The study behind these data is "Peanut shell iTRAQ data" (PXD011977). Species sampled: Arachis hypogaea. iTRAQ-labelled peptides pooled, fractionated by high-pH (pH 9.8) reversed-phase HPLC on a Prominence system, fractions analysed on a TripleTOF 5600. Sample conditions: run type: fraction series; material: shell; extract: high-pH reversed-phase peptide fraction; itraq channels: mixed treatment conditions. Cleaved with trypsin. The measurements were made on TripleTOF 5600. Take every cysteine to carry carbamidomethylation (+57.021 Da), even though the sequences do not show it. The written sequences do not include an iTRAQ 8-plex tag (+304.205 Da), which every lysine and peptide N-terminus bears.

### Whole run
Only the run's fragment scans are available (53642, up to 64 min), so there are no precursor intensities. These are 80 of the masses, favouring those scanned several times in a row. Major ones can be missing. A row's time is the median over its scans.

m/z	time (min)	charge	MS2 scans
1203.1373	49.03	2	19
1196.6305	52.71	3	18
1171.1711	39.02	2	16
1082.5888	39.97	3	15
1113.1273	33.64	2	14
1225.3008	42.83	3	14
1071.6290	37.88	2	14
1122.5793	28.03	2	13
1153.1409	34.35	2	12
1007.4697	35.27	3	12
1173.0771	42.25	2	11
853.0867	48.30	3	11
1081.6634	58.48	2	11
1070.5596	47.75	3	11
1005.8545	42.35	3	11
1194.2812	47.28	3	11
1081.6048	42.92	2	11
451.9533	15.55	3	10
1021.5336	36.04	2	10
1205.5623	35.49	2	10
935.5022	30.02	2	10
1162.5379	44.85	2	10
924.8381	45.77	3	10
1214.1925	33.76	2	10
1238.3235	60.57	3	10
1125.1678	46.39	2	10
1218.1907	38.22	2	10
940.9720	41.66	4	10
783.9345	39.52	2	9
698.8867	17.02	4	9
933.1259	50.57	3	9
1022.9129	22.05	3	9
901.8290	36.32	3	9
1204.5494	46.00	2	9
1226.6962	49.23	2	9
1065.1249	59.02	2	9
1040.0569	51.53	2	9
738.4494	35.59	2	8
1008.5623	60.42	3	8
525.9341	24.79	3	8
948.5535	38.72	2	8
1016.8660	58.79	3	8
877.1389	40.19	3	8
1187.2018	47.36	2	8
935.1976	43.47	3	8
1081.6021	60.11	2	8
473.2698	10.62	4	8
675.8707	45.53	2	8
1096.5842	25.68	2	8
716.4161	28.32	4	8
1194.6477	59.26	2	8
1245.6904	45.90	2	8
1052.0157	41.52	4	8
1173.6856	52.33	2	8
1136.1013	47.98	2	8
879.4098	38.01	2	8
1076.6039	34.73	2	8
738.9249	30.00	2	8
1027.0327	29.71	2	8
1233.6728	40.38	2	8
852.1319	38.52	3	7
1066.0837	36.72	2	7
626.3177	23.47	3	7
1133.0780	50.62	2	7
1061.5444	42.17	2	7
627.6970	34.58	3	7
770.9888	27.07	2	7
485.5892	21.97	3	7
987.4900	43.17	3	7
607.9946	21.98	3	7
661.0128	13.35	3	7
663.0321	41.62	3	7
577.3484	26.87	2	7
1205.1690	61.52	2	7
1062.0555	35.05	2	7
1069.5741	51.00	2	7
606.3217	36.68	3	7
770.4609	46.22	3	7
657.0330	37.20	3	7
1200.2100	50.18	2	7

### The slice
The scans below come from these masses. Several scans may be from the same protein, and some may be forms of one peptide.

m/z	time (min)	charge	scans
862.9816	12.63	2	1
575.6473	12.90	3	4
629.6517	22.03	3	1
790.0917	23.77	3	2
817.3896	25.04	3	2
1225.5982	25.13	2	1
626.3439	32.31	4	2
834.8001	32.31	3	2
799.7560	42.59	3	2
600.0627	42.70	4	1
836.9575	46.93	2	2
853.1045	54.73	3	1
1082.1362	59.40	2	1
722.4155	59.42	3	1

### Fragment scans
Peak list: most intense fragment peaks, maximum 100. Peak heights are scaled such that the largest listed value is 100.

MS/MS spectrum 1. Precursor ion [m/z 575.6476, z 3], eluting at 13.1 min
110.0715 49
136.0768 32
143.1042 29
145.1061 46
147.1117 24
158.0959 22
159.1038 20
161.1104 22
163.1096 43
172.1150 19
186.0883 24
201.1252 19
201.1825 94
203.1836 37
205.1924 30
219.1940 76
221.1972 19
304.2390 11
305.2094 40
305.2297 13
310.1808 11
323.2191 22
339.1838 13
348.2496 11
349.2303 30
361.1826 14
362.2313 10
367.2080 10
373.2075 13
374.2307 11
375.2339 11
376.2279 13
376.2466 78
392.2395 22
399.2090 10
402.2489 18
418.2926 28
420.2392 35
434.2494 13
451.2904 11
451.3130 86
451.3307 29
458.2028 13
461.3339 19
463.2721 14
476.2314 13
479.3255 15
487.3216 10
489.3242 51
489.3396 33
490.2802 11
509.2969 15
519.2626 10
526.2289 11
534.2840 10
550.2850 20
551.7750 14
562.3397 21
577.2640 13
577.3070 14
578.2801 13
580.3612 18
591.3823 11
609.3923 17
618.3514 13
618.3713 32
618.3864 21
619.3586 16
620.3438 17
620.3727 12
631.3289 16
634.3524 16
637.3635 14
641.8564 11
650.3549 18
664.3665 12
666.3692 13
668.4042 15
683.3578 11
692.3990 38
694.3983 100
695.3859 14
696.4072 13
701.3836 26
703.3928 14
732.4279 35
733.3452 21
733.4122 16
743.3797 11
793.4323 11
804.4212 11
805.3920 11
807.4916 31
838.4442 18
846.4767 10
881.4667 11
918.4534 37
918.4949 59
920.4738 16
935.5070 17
Putative peptide: ALENADLGGEK (confidence 99%)
Source protein: 3-oxoacyl-[acyl-carrier-protein] synthase I, chloroplastic (Ahy_A03g010415, A0A445DMI3)
Ions assigned: {"y1": 451.31, "y2": 580.36, "y4": 694.40, "y5": 807.49, "b1": 376.25, "b2": 489.34, "b3": 618.37, "b4": 732.43, "b6": 918.49, "y2-H2O": 562.34, "y3-NH3": 620.34, "y10-H2O^2": 666.37, "a1": 348.25, "a2": 461.33}

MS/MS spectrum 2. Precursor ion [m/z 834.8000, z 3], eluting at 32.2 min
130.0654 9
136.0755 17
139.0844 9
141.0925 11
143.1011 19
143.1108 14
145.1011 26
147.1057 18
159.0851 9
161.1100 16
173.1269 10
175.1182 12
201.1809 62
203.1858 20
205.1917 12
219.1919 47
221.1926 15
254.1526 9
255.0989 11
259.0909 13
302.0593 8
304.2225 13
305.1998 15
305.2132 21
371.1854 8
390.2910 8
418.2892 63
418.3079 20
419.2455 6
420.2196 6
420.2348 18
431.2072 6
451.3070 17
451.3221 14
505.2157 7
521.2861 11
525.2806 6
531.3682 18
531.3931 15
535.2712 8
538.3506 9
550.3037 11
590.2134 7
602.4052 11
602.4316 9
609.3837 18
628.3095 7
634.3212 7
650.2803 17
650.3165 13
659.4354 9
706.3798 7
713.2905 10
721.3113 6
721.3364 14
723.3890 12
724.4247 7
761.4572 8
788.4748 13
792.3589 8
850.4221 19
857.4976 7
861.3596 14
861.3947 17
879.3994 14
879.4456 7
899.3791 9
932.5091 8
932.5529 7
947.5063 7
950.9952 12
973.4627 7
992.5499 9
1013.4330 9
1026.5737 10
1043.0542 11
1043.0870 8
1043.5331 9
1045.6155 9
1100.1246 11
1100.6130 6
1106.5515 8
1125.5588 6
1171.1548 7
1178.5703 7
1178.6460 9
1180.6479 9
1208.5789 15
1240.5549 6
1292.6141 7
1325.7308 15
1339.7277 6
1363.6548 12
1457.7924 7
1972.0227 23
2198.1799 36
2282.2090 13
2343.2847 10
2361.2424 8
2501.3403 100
Putative peptide: LLAGESGITTIDRFDASK (confidence 99%)
Source protein: 3-oxoacyl-[acyl-carrier-protein] synthase I, chloroplastic (Ahy_A03g010415, A0A445DMI3)
Ions assigned: {"y1": 451.32, "y2": 538.35, "y3": 609.38, "y3^2": 305.20, "y4": 724.42, "y10": 1457.79, "y15^2": 951.00, "y16": 1972.02, "y17^2": 1043.05, "b1": 418.29, "b4": 659.44, "b5": 788.47, "b7": 932.55, "b8": 1045.62, "b15^2": 947.51, "y9-NH3": 1339.73, "b6-H2O": 857.50, "whole tag": 305.21}

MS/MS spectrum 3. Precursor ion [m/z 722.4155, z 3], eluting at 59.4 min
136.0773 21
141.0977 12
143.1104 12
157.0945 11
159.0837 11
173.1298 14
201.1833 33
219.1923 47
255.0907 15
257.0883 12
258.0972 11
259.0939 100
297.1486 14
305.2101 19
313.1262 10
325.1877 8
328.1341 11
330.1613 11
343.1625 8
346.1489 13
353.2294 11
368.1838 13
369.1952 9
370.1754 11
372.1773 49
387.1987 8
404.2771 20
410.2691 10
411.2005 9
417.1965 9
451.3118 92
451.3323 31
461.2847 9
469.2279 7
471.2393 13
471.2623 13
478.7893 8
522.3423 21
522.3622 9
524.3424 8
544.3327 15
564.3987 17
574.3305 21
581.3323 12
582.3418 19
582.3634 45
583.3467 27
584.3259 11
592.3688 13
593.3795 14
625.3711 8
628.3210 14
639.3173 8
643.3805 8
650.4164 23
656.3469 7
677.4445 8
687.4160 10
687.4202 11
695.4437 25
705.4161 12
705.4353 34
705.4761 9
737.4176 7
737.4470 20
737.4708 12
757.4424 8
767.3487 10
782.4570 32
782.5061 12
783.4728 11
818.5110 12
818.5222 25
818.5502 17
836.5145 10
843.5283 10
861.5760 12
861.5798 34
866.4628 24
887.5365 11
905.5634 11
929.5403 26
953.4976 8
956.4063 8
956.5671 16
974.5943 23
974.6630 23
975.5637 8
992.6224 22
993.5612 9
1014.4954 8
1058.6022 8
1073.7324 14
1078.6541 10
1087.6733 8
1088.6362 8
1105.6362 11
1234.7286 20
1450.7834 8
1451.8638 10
Putative peptide: VTSLLSSLEFSIMK selected as M+2 (confidence 99%)
Source protein: acylaminoacyl-peptidase (Ahy_B02g060597, A0A445AJ02)
Ions assigned: {"y1": 451.31, "y2": 582.36, "y3": 695.44, "y5": 929.54, "y6": 1058.60, "b1": 404.28, "b3": 592.37, "b4": 705.44, "b5": 818.52, "b6": 905.56, "b9": 1234.73, "b6-H2O": 887.54, "b7-H2O": 974.59, "b8-H2O": 1087.67, "b11-H2O": 1450.78, "int. SSLE": 417.20}

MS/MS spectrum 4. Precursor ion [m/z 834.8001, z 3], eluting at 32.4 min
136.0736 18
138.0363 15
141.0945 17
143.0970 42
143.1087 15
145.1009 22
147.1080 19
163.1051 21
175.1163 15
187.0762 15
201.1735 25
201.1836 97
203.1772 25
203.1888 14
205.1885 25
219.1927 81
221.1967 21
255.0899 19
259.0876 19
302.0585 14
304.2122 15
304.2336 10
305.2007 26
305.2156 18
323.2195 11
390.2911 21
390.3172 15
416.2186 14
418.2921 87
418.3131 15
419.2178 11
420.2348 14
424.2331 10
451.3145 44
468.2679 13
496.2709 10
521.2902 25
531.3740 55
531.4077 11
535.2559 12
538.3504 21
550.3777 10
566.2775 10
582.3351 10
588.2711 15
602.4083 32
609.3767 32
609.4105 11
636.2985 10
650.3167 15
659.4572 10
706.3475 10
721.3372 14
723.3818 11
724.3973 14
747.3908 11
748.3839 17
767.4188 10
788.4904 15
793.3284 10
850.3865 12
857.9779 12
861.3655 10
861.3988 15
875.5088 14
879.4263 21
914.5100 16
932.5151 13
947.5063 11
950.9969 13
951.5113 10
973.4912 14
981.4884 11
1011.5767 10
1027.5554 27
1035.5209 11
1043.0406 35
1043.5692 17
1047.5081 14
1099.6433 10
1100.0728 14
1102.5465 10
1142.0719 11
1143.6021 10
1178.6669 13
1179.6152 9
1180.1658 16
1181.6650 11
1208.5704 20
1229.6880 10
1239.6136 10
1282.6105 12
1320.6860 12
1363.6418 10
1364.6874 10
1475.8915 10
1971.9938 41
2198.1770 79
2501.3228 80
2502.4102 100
Same precursor as scan 2 and at about the same time. The peaks in common include scan 2's b15^2, y1, y2, y3, y3^2, y15^2, y16 and y17^2.
Putative peptide: LLAGESGITTIDRFDASK (confidence 90%)
Source protein: 3-oxoacyl-[acyl-carrier-protein] synthase I, chloroplastic (Ahy_A03g010415, A0A445DMI3)
Ions assigned: {"y1": 451.31, "y2": 538.35, "y3": 609.38, "y3^2": 305.20, "y4": 724.40, "y6": 1027.56, "y13^2": 857.98, "y15^2": 951.00, "y16": 1971.99, "y17^2": 1043.04, "b1": 418.29, "b2": 531.37, "b3": 602.41, "b5": 788.49, "b6": 875.51, "b7": 932.52, "b15^2": 947.51, "b7-H2O": 914.51, "b10-H2O": 1229.69, "a1": 390.29}

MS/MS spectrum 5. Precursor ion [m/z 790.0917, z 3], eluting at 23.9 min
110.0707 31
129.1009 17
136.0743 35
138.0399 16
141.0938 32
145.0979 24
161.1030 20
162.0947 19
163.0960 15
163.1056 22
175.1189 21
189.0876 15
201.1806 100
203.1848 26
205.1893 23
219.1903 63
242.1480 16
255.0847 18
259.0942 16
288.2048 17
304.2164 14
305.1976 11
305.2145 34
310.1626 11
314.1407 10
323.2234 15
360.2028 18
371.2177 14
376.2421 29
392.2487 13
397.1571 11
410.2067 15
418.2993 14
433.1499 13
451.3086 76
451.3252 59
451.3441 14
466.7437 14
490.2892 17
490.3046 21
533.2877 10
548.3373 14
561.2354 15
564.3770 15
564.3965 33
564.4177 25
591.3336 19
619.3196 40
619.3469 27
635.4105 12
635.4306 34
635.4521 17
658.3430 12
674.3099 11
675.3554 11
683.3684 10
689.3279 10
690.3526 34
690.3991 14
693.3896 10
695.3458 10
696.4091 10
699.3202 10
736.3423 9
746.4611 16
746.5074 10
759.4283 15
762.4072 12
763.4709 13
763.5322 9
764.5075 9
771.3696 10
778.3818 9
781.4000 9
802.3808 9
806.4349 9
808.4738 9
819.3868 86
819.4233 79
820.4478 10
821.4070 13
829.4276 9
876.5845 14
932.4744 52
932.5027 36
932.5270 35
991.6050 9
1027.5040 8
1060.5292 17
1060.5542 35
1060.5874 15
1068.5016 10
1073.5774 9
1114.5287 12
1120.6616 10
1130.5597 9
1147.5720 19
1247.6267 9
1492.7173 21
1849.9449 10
Putative peptide: ANEAEIQSTEDIQALK (confidence 99%)
Source protein: acylaminoacyl-peptidase (Ahy_B02g060597, A0A445AJ02)
Ions assigned: {"y1": 451.33, "y2": 564.40, "y3": 635.43, "y5": 876.58, "y6": 991.61, "y7": 1120.66, "b2": 490.29, "b3": 619.35, "b5": 819.42, "b6": 932.50, "b7": 1060.55, "b8": 1147.57, "b11": 1492.72, "y4-NH3": 746.46, "b5-NH3": 802.38, "b8-NH3": 1130.56, "a3": 591.33, "whole tag": 305.21}

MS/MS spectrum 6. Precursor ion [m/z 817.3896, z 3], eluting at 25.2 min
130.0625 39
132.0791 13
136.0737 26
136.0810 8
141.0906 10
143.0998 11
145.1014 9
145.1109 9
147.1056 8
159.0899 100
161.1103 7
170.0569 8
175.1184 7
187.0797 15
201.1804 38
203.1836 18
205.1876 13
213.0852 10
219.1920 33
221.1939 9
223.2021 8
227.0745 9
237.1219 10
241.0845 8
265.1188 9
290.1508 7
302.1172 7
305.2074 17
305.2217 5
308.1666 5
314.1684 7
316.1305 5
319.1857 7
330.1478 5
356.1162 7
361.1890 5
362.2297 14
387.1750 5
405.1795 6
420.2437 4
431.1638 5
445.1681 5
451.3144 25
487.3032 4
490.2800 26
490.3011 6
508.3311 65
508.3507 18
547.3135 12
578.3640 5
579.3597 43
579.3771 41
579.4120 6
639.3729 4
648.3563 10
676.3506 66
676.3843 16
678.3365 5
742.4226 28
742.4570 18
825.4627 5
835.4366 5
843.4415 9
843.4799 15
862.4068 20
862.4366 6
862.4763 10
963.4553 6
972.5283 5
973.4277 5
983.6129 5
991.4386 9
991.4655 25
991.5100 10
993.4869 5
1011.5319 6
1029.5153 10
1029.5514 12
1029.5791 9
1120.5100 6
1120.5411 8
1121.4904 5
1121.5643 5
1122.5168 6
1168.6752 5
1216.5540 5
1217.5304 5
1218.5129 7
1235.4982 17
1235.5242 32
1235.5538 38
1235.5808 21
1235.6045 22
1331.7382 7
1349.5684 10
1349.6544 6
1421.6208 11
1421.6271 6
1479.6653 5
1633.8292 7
Putative peptide: GQGEWEEDWGETYAGK (confidence 99%)
Source protein: acylaminoacyl-peptidase (Ahy_B02g060597, A0A445AJ02)
Ions assigned: {"y1": 451.31, "y2": 508.33, "y3": 579.38, "y5": 843.48, "y6": 972.53, "y7": 1029.55, "b1": 362.23, "b2": 490.30, "b3": 547.31, "b4": 676.35, "b5": 862.44, "b6": 991.47, "b7": 1120.51, "b8": 1235.55, "b9": 1421.63, "y5-H2O": 825.46, "y7-H2O": 1011.53, "b8-H2O": 1217.53, "b8-NH3": 1218.51, "a4": 648.36, "int. EWE": 445.17, "imm. Y": 136.07, "imm. W": 159.09}

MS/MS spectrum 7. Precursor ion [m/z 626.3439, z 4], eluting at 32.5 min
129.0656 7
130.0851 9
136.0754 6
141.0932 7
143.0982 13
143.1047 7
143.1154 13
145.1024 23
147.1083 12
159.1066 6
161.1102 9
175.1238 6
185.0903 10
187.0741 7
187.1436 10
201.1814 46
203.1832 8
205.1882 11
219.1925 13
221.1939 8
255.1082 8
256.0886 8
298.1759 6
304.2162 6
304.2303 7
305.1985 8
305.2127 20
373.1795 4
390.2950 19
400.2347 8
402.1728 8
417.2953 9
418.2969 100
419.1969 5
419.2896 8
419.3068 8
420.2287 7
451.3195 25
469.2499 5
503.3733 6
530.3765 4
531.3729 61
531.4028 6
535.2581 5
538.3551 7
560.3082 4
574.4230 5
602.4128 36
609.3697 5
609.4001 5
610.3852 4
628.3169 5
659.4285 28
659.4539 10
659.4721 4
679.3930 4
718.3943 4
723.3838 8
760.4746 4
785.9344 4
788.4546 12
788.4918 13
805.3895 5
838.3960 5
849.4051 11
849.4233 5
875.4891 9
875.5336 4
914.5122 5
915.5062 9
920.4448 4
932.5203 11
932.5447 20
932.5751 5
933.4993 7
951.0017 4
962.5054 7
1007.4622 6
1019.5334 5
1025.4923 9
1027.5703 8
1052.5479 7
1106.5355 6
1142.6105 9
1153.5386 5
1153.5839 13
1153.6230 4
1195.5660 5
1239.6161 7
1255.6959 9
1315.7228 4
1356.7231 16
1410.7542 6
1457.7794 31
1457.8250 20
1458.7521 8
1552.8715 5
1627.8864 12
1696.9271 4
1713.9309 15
The same neutral mass as scan 2, at another charge and at about the same time. Shared peaks include that scan's b4, b5, b7, y1, y2, y3^2, y10 and y15^2.
Putative peptide: LLAGESGITTIDRFDASK (confidence 99%)
Source protein: 3-oxoacyl-[acyl-carrier-protein] synthase I, chloroplastic (Ahy_A03g010415, A0A445DMI3)
Ions assigned: {"y1": 451.32, "y2": 538.36, "y3^2": 305.20, "y6": 1027.57, "y7": 1142.61, "y8": 1255.70, "y9": 1356.72, "y10": 1457.78, "y11^2": 785.93, "y12": 1627.89, "y15^2": 951.00, "b1": 418.30, "b2": 531.37, "b3": 602.41, "b4": 659.43, "b5": 788.49, "b7": 932.54, "y11-H2O": 1552.87, "y13-H2O": 1696.93, "b7-H2O": 914.51, "b12-H2O": 1457.83, "a1": 390.30, "a3": 574.42, "int. AG": 129.07, "whole tag": 305.21}

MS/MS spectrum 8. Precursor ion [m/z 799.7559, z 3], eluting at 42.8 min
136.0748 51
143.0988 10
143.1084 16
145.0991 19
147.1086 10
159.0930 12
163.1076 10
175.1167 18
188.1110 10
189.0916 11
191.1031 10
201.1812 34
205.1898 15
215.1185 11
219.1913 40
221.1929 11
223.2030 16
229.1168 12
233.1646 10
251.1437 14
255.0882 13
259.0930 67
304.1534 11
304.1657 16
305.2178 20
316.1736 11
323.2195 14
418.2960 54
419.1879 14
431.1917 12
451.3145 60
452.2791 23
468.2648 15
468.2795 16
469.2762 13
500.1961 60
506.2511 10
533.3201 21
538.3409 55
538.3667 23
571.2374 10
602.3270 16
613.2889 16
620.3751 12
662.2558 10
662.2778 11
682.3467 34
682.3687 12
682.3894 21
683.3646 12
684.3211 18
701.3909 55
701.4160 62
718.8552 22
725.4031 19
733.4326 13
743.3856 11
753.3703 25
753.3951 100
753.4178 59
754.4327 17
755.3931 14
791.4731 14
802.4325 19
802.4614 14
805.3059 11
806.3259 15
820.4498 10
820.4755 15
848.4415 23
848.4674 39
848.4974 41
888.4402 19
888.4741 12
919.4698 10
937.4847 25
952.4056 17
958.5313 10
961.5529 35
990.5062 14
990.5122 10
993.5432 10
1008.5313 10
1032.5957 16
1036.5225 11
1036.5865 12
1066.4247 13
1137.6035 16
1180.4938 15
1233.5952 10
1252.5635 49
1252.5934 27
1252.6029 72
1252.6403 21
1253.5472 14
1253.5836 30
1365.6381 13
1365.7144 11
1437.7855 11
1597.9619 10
Putative peptide: FTEAPSAEDLALFYSK (confidence 99%)
Source protein: acylaminoacyl-peptidase (Ahy_B02g060597, A0A445AJ02)
Ions assigned: {"y1": 451.31, "y2": 538.34, "y3": 701.42, "y4": 848.47, "y5": 961.55, "y6": 1032.60, "b1": 452.28, "b3": 682.37, "b4": 753.42, "b6": 937.48, "b7": 1008.53, "b9": 1252.60, "b6-H2O": 919.47, "b7-H2O": 990.51, "int. PSAED": 500.20, "imm. Y": 136.07}

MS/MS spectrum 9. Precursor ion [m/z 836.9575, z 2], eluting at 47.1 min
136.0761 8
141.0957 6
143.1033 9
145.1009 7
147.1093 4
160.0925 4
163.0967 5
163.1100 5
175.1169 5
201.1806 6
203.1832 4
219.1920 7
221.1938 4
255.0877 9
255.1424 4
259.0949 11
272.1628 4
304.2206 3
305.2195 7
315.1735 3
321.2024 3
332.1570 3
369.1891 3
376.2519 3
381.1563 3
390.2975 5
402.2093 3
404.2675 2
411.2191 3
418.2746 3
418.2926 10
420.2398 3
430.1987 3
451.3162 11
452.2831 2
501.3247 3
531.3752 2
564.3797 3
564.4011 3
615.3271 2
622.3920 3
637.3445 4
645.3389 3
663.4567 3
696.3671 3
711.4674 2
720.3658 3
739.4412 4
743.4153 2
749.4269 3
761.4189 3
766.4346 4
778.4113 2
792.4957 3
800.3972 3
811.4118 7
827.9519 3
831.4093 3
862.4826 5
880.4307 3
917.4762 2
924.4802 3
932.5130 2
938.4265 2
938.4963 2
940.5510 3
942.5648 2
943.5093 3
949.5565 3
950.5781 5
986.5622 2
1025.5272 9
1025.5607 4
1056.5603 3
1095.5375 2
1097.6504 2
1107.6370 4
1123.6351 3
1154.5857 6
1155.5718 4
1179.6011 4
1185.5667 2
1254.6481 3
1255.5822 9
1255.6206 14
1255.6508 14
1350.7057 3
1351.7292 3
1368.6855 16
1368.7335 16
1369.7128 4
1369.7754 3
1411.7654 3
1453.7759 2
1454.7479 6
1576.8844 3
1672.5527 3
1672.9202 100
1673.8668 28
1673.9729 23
Putative peptide: LTETISSAFFPR (confidence 99%)
Source protein: acylaminoacyl-peptidase (Ahy_B02g060597, A0A445AJ02)
Ions assigned: {"y1": 175.12, "y5": 637.34, "y7": 811.41, "y8": 924.48, "y9": 1025.53, "y10": 1154.59, "y11": 1255.62, "b1": 418.29, "b4": 749.43, "b6": 949.56, "b8": 1107.64, "y2-NH3": 255.14, "y3-NH3": 402.21, "b2-H2O": 501.32, "a1": 390.30, "prec-H2O^2": 827.95}

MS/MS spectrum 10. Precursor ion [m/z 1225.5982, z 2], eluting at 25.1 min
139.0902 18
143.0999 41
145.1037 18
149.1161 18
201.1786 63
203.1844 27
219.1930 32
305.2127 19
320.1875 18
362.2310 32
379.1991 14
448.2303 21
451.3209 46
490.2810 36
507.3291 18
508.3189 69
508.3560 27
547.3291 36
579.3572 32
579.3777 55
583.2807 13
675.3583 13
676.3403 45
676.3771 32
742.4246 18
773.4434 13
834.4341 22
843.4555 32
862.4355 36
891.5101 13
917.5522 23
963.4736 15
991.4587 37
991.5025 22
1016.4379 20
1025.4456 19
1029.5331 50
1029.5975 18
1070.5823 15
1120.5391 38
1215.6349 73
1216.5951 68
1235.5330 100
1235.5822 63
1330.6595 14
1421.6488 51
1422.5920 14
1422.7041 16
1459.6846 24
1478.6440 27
Same neutral mass as scan 6, in a different charge state and at about the same time. The peaks in common include that scan's b1, b5, b8, b9, y1, y3 and y7.
Putative peptide: GQGEWEEDWGETYAGK (confidence 99%)
Source protein: acylaminoacyl-peptidase (Ahy_B02g060597, A0A445AJ02)
Ions assigned: {"y1": 451.32, "y3": 579.38, "y7": 1029.53, "y8": 1215.63, "y9": 1330.66, "y10": 1459.68, "b1": 362.23, "b5": 862.44, "b7": 1120.54, "b8": 1235.53, "b9": 1421.65, "b10": 1478.64, "prec-H2O^2": 1216.60, "whole tag": 305.21}

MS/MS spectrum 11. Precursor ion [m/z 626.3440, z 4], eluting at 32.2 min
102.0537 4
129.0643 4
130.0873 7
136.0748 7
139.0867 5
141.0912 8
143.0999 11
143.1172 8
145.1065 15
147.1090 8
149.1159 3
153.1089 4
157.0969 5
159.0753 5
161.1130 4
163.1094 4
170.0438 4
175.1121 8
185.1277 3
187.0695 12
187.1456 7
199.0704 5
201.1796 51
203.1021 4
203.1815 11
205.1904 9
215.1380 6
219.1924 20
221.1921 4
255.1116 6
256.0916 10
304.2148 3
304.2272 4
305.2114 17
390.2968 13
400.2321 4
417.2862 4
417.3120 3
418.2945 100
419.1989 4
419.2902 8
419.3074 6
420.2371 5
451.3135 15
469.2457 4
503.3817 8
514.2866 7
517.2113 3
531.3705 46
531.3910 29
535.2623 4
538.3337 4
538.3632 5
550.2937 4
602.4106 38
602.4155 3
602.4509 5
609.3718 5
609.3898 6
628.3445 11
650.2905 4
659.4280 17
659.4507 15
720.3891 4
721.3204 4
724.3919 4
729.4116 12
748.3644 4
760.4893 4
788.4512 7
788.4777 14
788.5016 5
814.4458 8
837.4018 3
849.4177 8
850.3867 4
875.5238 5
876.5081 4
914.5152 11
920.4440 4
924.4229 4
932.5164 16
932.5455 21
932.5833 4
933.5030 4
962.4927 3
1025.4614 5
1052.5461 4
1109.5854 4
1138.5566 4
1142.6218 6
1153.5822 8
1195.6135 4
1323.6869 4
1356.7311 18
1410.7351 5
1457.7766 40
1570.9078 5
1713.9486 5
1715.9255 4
Same precursor as scan 7 and at about the same time. Recurring here: that scan's b1, b3, b5, b7, y1, y7, y9 and y10.
Putative peptide: LLAGESGITTIDRFDASK (confidence 99%)
Source protein: 3-oxoacyl-[acyl-carrier-protein] synthase I, chloroplastic (Ahy_A03g010415, A0A445DMI3)
Ions assigned: {"y1": 451.31, "y3": 609.39, "y6^2": 514.29, "y7": 1142.62, "y8^2": 628.34, "y9": 1356.73, "y10": 1457.78, "y10^2": 729.41, "y12^2": 814.45, "b1": 418.29, "b2": 531.39, "b3": 602.42, "b4": 659.45, "b5": 788.48, "b6": 875.52, "b7": 932.55, "y10-H2O^2": 720.39, "b7-H2O": 914.52, "a1": 390.30, "a2": 503.38, "int. DRF": 419.20, "imm. E": 102.05, "whole tag": 305.21}

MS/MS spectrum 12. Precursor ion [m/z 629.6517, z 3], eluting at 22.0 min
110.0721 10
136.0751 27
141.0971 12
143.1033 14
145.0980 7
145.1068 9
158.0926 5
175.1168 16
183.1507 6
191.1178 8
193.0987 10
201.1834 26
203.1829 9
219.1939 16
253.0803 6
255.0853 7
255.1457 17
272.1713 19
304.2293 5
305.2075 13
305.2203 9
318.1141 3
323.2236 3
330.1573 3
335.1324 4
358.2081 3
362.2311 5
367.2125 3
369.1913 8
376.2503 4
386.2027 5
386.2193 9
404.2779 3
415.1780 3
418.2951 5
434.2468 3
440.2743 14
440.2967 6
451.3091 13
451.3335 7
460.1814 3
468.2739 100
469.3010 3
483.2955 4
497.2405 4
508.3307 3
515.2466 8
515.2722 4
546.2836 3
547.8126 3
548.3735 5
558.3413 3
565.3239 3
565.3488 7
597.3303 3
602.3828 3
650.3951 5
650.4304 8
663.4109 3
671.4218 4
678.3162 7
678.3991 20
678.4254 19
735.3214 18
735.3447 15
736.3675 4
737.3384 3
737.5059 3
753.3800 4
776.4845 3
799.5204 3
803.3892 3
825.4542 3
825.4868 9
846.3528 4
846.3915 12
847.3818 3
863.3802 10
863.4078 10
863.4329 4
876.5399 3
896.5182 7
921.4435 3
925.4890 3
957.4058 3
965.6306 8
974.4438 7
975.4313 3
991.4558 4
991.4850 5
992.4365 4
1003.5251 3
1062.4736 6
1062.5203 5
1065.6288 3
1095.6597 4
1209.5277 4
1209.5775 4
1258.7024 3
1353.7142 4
Putative peptide: YPIFAQQGYENPR (confidence 99%)
Source protein: Cytochrome f (petA, A0A191UJ85)
Ions assigned: {"y1": 175.12, "y2": 272.17, "y3": 386.22, "y5": 678.32, "y6": 735.34, "y7": 863.41, "y8": 991.46, "y10": 1209.58, "b1": 468.27, "b2": 565.32, "b3": 678.43, "b4": 825.49, "b5": 896.52, "y1-NH3": 158.09, "y2-NH3": 255.15, "y3-NH3": 369.19, "y4-H2O": 497.24, "y8-NH3": 974.44, "a1": 440.27, "a3": 650.43, "imm. Y": 136.08}

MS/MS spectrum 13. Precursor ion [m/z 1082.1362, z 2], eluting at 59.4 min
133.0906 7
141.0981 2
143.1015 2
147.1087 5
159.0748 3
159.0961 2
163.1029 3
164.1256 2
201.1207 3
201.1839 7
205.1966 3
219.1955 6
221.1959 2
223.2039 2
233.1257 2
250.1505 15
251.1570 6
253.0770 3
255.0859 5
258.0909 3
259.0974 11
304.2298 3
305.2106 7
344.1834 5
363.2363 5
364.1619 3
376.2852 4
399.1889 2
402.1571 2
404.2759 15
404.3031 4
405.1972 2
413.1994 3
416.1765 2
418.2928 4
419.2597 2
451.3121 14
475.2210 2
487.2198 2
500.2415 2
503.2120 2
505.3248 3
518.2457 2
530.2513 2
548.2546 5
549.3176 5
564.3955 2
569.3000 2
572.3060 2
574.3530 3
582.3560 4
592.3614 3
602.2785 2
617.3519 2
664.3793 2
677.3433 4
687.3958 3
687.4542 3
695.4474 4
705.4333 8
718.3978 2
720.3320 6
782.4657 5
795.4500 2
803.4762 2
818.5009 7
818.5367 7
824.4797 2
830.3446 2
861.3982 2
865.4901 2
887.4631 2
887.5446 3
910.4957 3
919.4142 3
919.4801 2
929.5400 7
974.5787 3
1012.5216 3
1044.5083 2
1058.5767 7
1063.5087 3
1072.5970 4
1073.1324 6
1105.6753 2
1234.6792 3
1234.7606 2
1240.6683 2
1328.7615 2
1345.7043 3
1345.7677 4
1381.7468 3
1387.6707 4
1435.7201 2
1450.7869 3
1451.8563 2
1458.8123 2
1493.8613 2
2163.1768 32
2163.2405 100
Putative peptide: VTSLLSSLEFSIMK (confidence 99%)
Source protein: acylaminoacyl-peptidase (Ahy_B02g060597, A0A445AJ02)
Ions assigned: {"y1": 451.31, "y2": 582.36, "y3": 695.45, "y4": 782.47, "y5": 929.54, "y6": 1058.58, "y10": 1458.81, "b1": 404.28, "b2": 505.32, "b3": 592.36, "b4": 705.43, "b5": 818.54, "b8": 1105.68, "y8-H2O": 1240.67, "b3-H2O": 574.35, "b6-H2O": 887.54, "b7-H2O": 974.58, "b11-H2O": 1450.79, "a1": 376.29, "prec-H2O^2": 1073.13, "prec": 2163.24, "whole tag": 305.21}

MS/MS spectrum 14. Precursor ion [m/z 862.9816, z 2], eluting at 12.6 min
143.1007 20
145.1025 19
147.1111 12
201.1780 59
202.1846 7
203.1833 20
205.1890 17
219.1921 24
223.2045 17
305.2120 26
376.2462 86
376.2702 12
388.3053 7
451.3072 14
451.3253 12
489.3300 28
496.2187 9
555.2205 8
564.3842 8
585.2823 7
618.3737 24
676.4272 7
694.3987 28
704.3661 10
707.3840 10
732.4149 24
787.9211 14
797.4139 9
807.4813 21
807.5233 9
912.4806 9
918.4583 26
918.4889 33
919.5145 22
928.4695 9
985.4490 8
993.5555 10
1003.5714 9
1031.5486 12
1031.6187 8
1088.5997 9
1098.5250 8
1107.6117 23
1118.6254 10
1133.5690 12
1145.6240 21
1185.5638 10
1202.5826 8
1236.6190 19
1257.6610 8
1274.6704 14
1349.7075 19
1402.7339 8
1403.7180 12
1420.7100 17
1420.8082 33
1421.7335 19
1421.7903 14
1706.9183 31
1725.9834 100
The same neutral mass as scan 1, in a different charge state. The peaks in common include that scan's b1, b2, b3, b4, b6, y4 and y5.
Putative peptide: ALENADLGGEK (confidence 99%)
Source protein: 3-oxoacyl-[acyl-carrier-protein] synthase I, chloroplastic (Ahy_A03g010415, A0A445DMI3)
Ions assigned: {"y1": 451.33, "y4": 694.40, "y5": 807.48, "y7": 993.56, "y8": 1107.61, "y9": 1236.62, "y10": 1349.71, "b1": 376.25, "b2": 489.33, "b3": 618.37, "b4": 732.41, "b6": 918.49, "b7": 1031.55, "b8": 1088.60, "b9": 1145.62, "b10": 1274.67, "a7": 1003.57, "whole tag": 305.21}

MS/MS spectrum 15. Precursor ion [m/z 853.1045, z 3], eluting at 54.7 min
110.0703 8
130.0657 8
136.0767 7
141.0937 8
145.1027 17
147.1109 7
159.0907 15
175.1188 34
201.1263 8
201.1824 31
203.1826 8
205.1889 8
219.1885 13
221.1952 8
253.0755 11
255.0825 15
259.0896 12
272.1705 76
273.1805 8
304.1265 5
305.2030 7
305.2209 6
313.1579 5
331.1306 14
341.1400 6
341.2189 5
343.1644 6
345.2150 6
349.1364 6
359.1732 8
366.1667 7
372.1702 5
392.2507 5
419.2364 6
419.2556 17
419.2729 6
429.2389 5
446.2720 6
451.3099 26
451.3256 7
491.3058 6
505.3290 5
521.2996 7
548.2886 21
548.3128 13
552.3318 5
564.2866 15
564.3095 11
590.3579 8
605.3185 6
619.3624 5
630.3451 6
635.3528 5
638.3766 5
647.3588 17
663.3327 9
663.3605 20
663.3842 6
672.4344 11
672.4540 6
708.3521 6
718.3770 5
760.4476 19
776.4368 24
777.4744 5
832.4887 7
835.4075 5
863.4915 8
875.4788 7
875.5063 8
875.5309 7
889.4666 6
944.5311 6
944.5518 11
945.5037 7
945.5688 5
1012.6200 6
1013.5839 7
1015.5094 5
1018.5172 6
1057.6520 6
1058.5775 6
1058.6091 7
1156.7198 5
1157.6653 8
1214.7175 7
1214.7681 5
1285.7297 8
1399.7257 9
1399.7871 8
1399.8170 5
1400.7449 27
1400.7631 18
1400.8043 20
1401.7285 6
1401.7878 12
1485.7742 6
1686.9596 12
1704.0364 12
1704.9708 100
Putative peptide: SGDVLVTSFSELEGNAFLDPR (confidence 99%)
Source protein: F-actin-capping protein subunit alpha (Ahy_B06g081015, A0A444YJW5)
Ions assigned: {"y1": 175.12, "y2": 272.17, "y5": 647.36, "y6": 718.38, "y8": 889.47, "b1": 392.25, "b3": 564.29, "b4": 663.36, "b5": 776.44, "b6": 875.51}

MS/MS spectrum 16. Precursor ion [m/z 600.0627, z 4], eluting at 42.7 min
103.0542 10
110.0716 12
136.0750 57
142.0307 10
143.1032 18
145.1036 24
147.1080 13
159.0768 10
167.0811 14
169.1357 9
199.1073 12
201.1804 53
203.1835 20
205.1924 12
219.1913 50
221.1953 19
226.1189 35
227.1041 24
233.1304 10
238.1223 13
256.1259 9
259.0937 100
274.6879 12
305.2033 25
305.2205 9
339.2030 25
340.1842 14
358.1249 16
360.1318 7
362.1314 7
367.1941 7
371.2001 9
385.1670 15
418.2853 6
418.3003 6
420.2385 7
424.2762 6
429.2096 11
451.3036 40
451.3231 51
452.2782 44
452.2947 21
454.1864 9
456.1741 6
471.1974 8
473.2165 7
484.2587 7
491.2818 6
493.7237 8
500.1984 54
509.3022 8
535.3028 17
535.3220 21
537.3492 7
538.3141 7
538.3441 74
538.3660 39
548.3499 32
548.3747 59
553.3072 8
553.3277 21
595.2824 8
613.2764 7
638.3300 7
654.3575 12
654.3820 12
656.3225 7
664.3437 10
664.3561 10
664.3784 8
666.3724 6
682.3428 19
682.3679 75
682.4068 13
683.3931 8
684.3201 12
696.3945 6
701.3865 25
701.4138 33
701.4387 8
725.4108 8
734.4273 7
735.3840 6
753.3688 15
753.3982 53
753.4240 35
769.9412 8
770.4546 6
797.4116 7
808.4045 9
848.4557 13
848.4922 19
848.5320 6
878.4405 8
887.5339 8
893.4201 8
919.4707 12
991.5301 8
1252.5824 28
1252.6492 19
Same neutral mass as scan 8, at another charge and at about the same time. Recurring here: scan 8's b1, b3, b9, y1, y2 and y3.
Putative peptide: FTEAPSAEDLALFYSK (confidence 99%)
Source protein: acylaminoacyl-peptidase (Ahy_B02g060597, A0A445AJ02)
Ions assigned: {"y1": 451.32, "y2": 538.34, "y3": 701.41, "y4": 848.49, "b1": 452.28, "b2": 553.33, "b3": 682.37, "b4": 753.40, "b9": 1252.58, "y3-H2O": 683.39, "b2-H2O": 535.32, "b3-H2O": 664.36, "b4-H2O": 735.38, "b6-H2O": 919.47, "a3": 654.38, "a4": 725.41, "int. APS": 256.13, "int. EAPS": 385.17, "int. PSAED": 500.20, "int. PSAEDL": 613.28, "imm. Y": 136.08}

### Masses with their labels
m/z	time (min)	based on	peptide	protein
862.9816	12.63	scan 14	ALENADLGGEK	3-oxoacyl-[acyl-carrier-protein] synthase I, chloroplastic (A0A445DMI3)
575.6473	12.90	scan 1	ALENADLGGEK	3-oxoacyl-[acyl-carrier-protein] synthase I, chloroplastic (A0A445DMI3)
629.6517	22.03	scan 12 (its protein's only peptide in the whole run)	YPIFAQQGYENPR	petA (rests on one peptide)
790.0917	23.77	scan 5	ANEAEIQSTEDIQALK	acylaminoacyl-peptidase (A0A445AJ02)
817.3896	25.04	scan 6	GQGEWEEDWGETYAGK	acylaminoacyl-peptidase (A0A445AJ02)
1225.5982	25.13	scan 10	GQGEWEEDWGETYAGK	acylaminoacyl-peptidase (A0A445AJ02)
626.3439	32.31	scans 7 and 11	LLAGESGITTIDRFDASK	3-oxoacyl-[acyl-carrier-protein] synthase I, chloroplastic (A0A445DMI3)
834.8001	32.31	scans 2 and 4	LLAGESGITTIDRFDASK	3-oxoacyl-[acyl-carrier-protein] synthase I, chloroplastic (A0A445DMI3)
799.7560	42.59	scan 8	FTEAPSAEDLALFYSK	acylaminoacyl-peptidase (A0A445AJ02)
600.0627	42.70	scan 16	FTEAPSAEDLALFYSK	acylaminoacyl-peptidase (A0A445AJ02)
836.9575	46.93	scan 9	LTETISSAFFPR	acylaminoacyl-peptidase (A0A445AJ02)
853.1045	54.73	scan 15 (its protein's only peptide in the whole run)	SGDVLVTSFSELEGNAFLDPR	F-actin-capping protein subunit alpha (A0A444YJW5) (rests on one peptide)
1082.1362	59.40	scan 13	VTSLLSSLEFSIMK	acylaminoacyl-peptidase (A0A445AJ02)
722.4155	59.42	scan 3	VTSLLSSLEFSIMK selected as M+2	acylaminoacyl-peptidase (A0A445AJ02)

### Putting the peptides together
- Scans 1, 2, 4, 7, 11 and 14: 2 peptides of 3-oxoacyl-[acyl-carrier-protein] synthase I, chloroplastic (Ahy_A03g010415, A0A445DMI3). These scans cover residues 82-99 and 139-149 of its 470 residues.
- Scans 3, 5, 6, 8, 9, 10, 13 and 16: 5 peptides of acylaminoacyl-peptidase (Ahy_B02g060597, A0A445AJ02). These scans cover residues 199-214, 294-321, 491-504 and 680-695 of its 772 residues.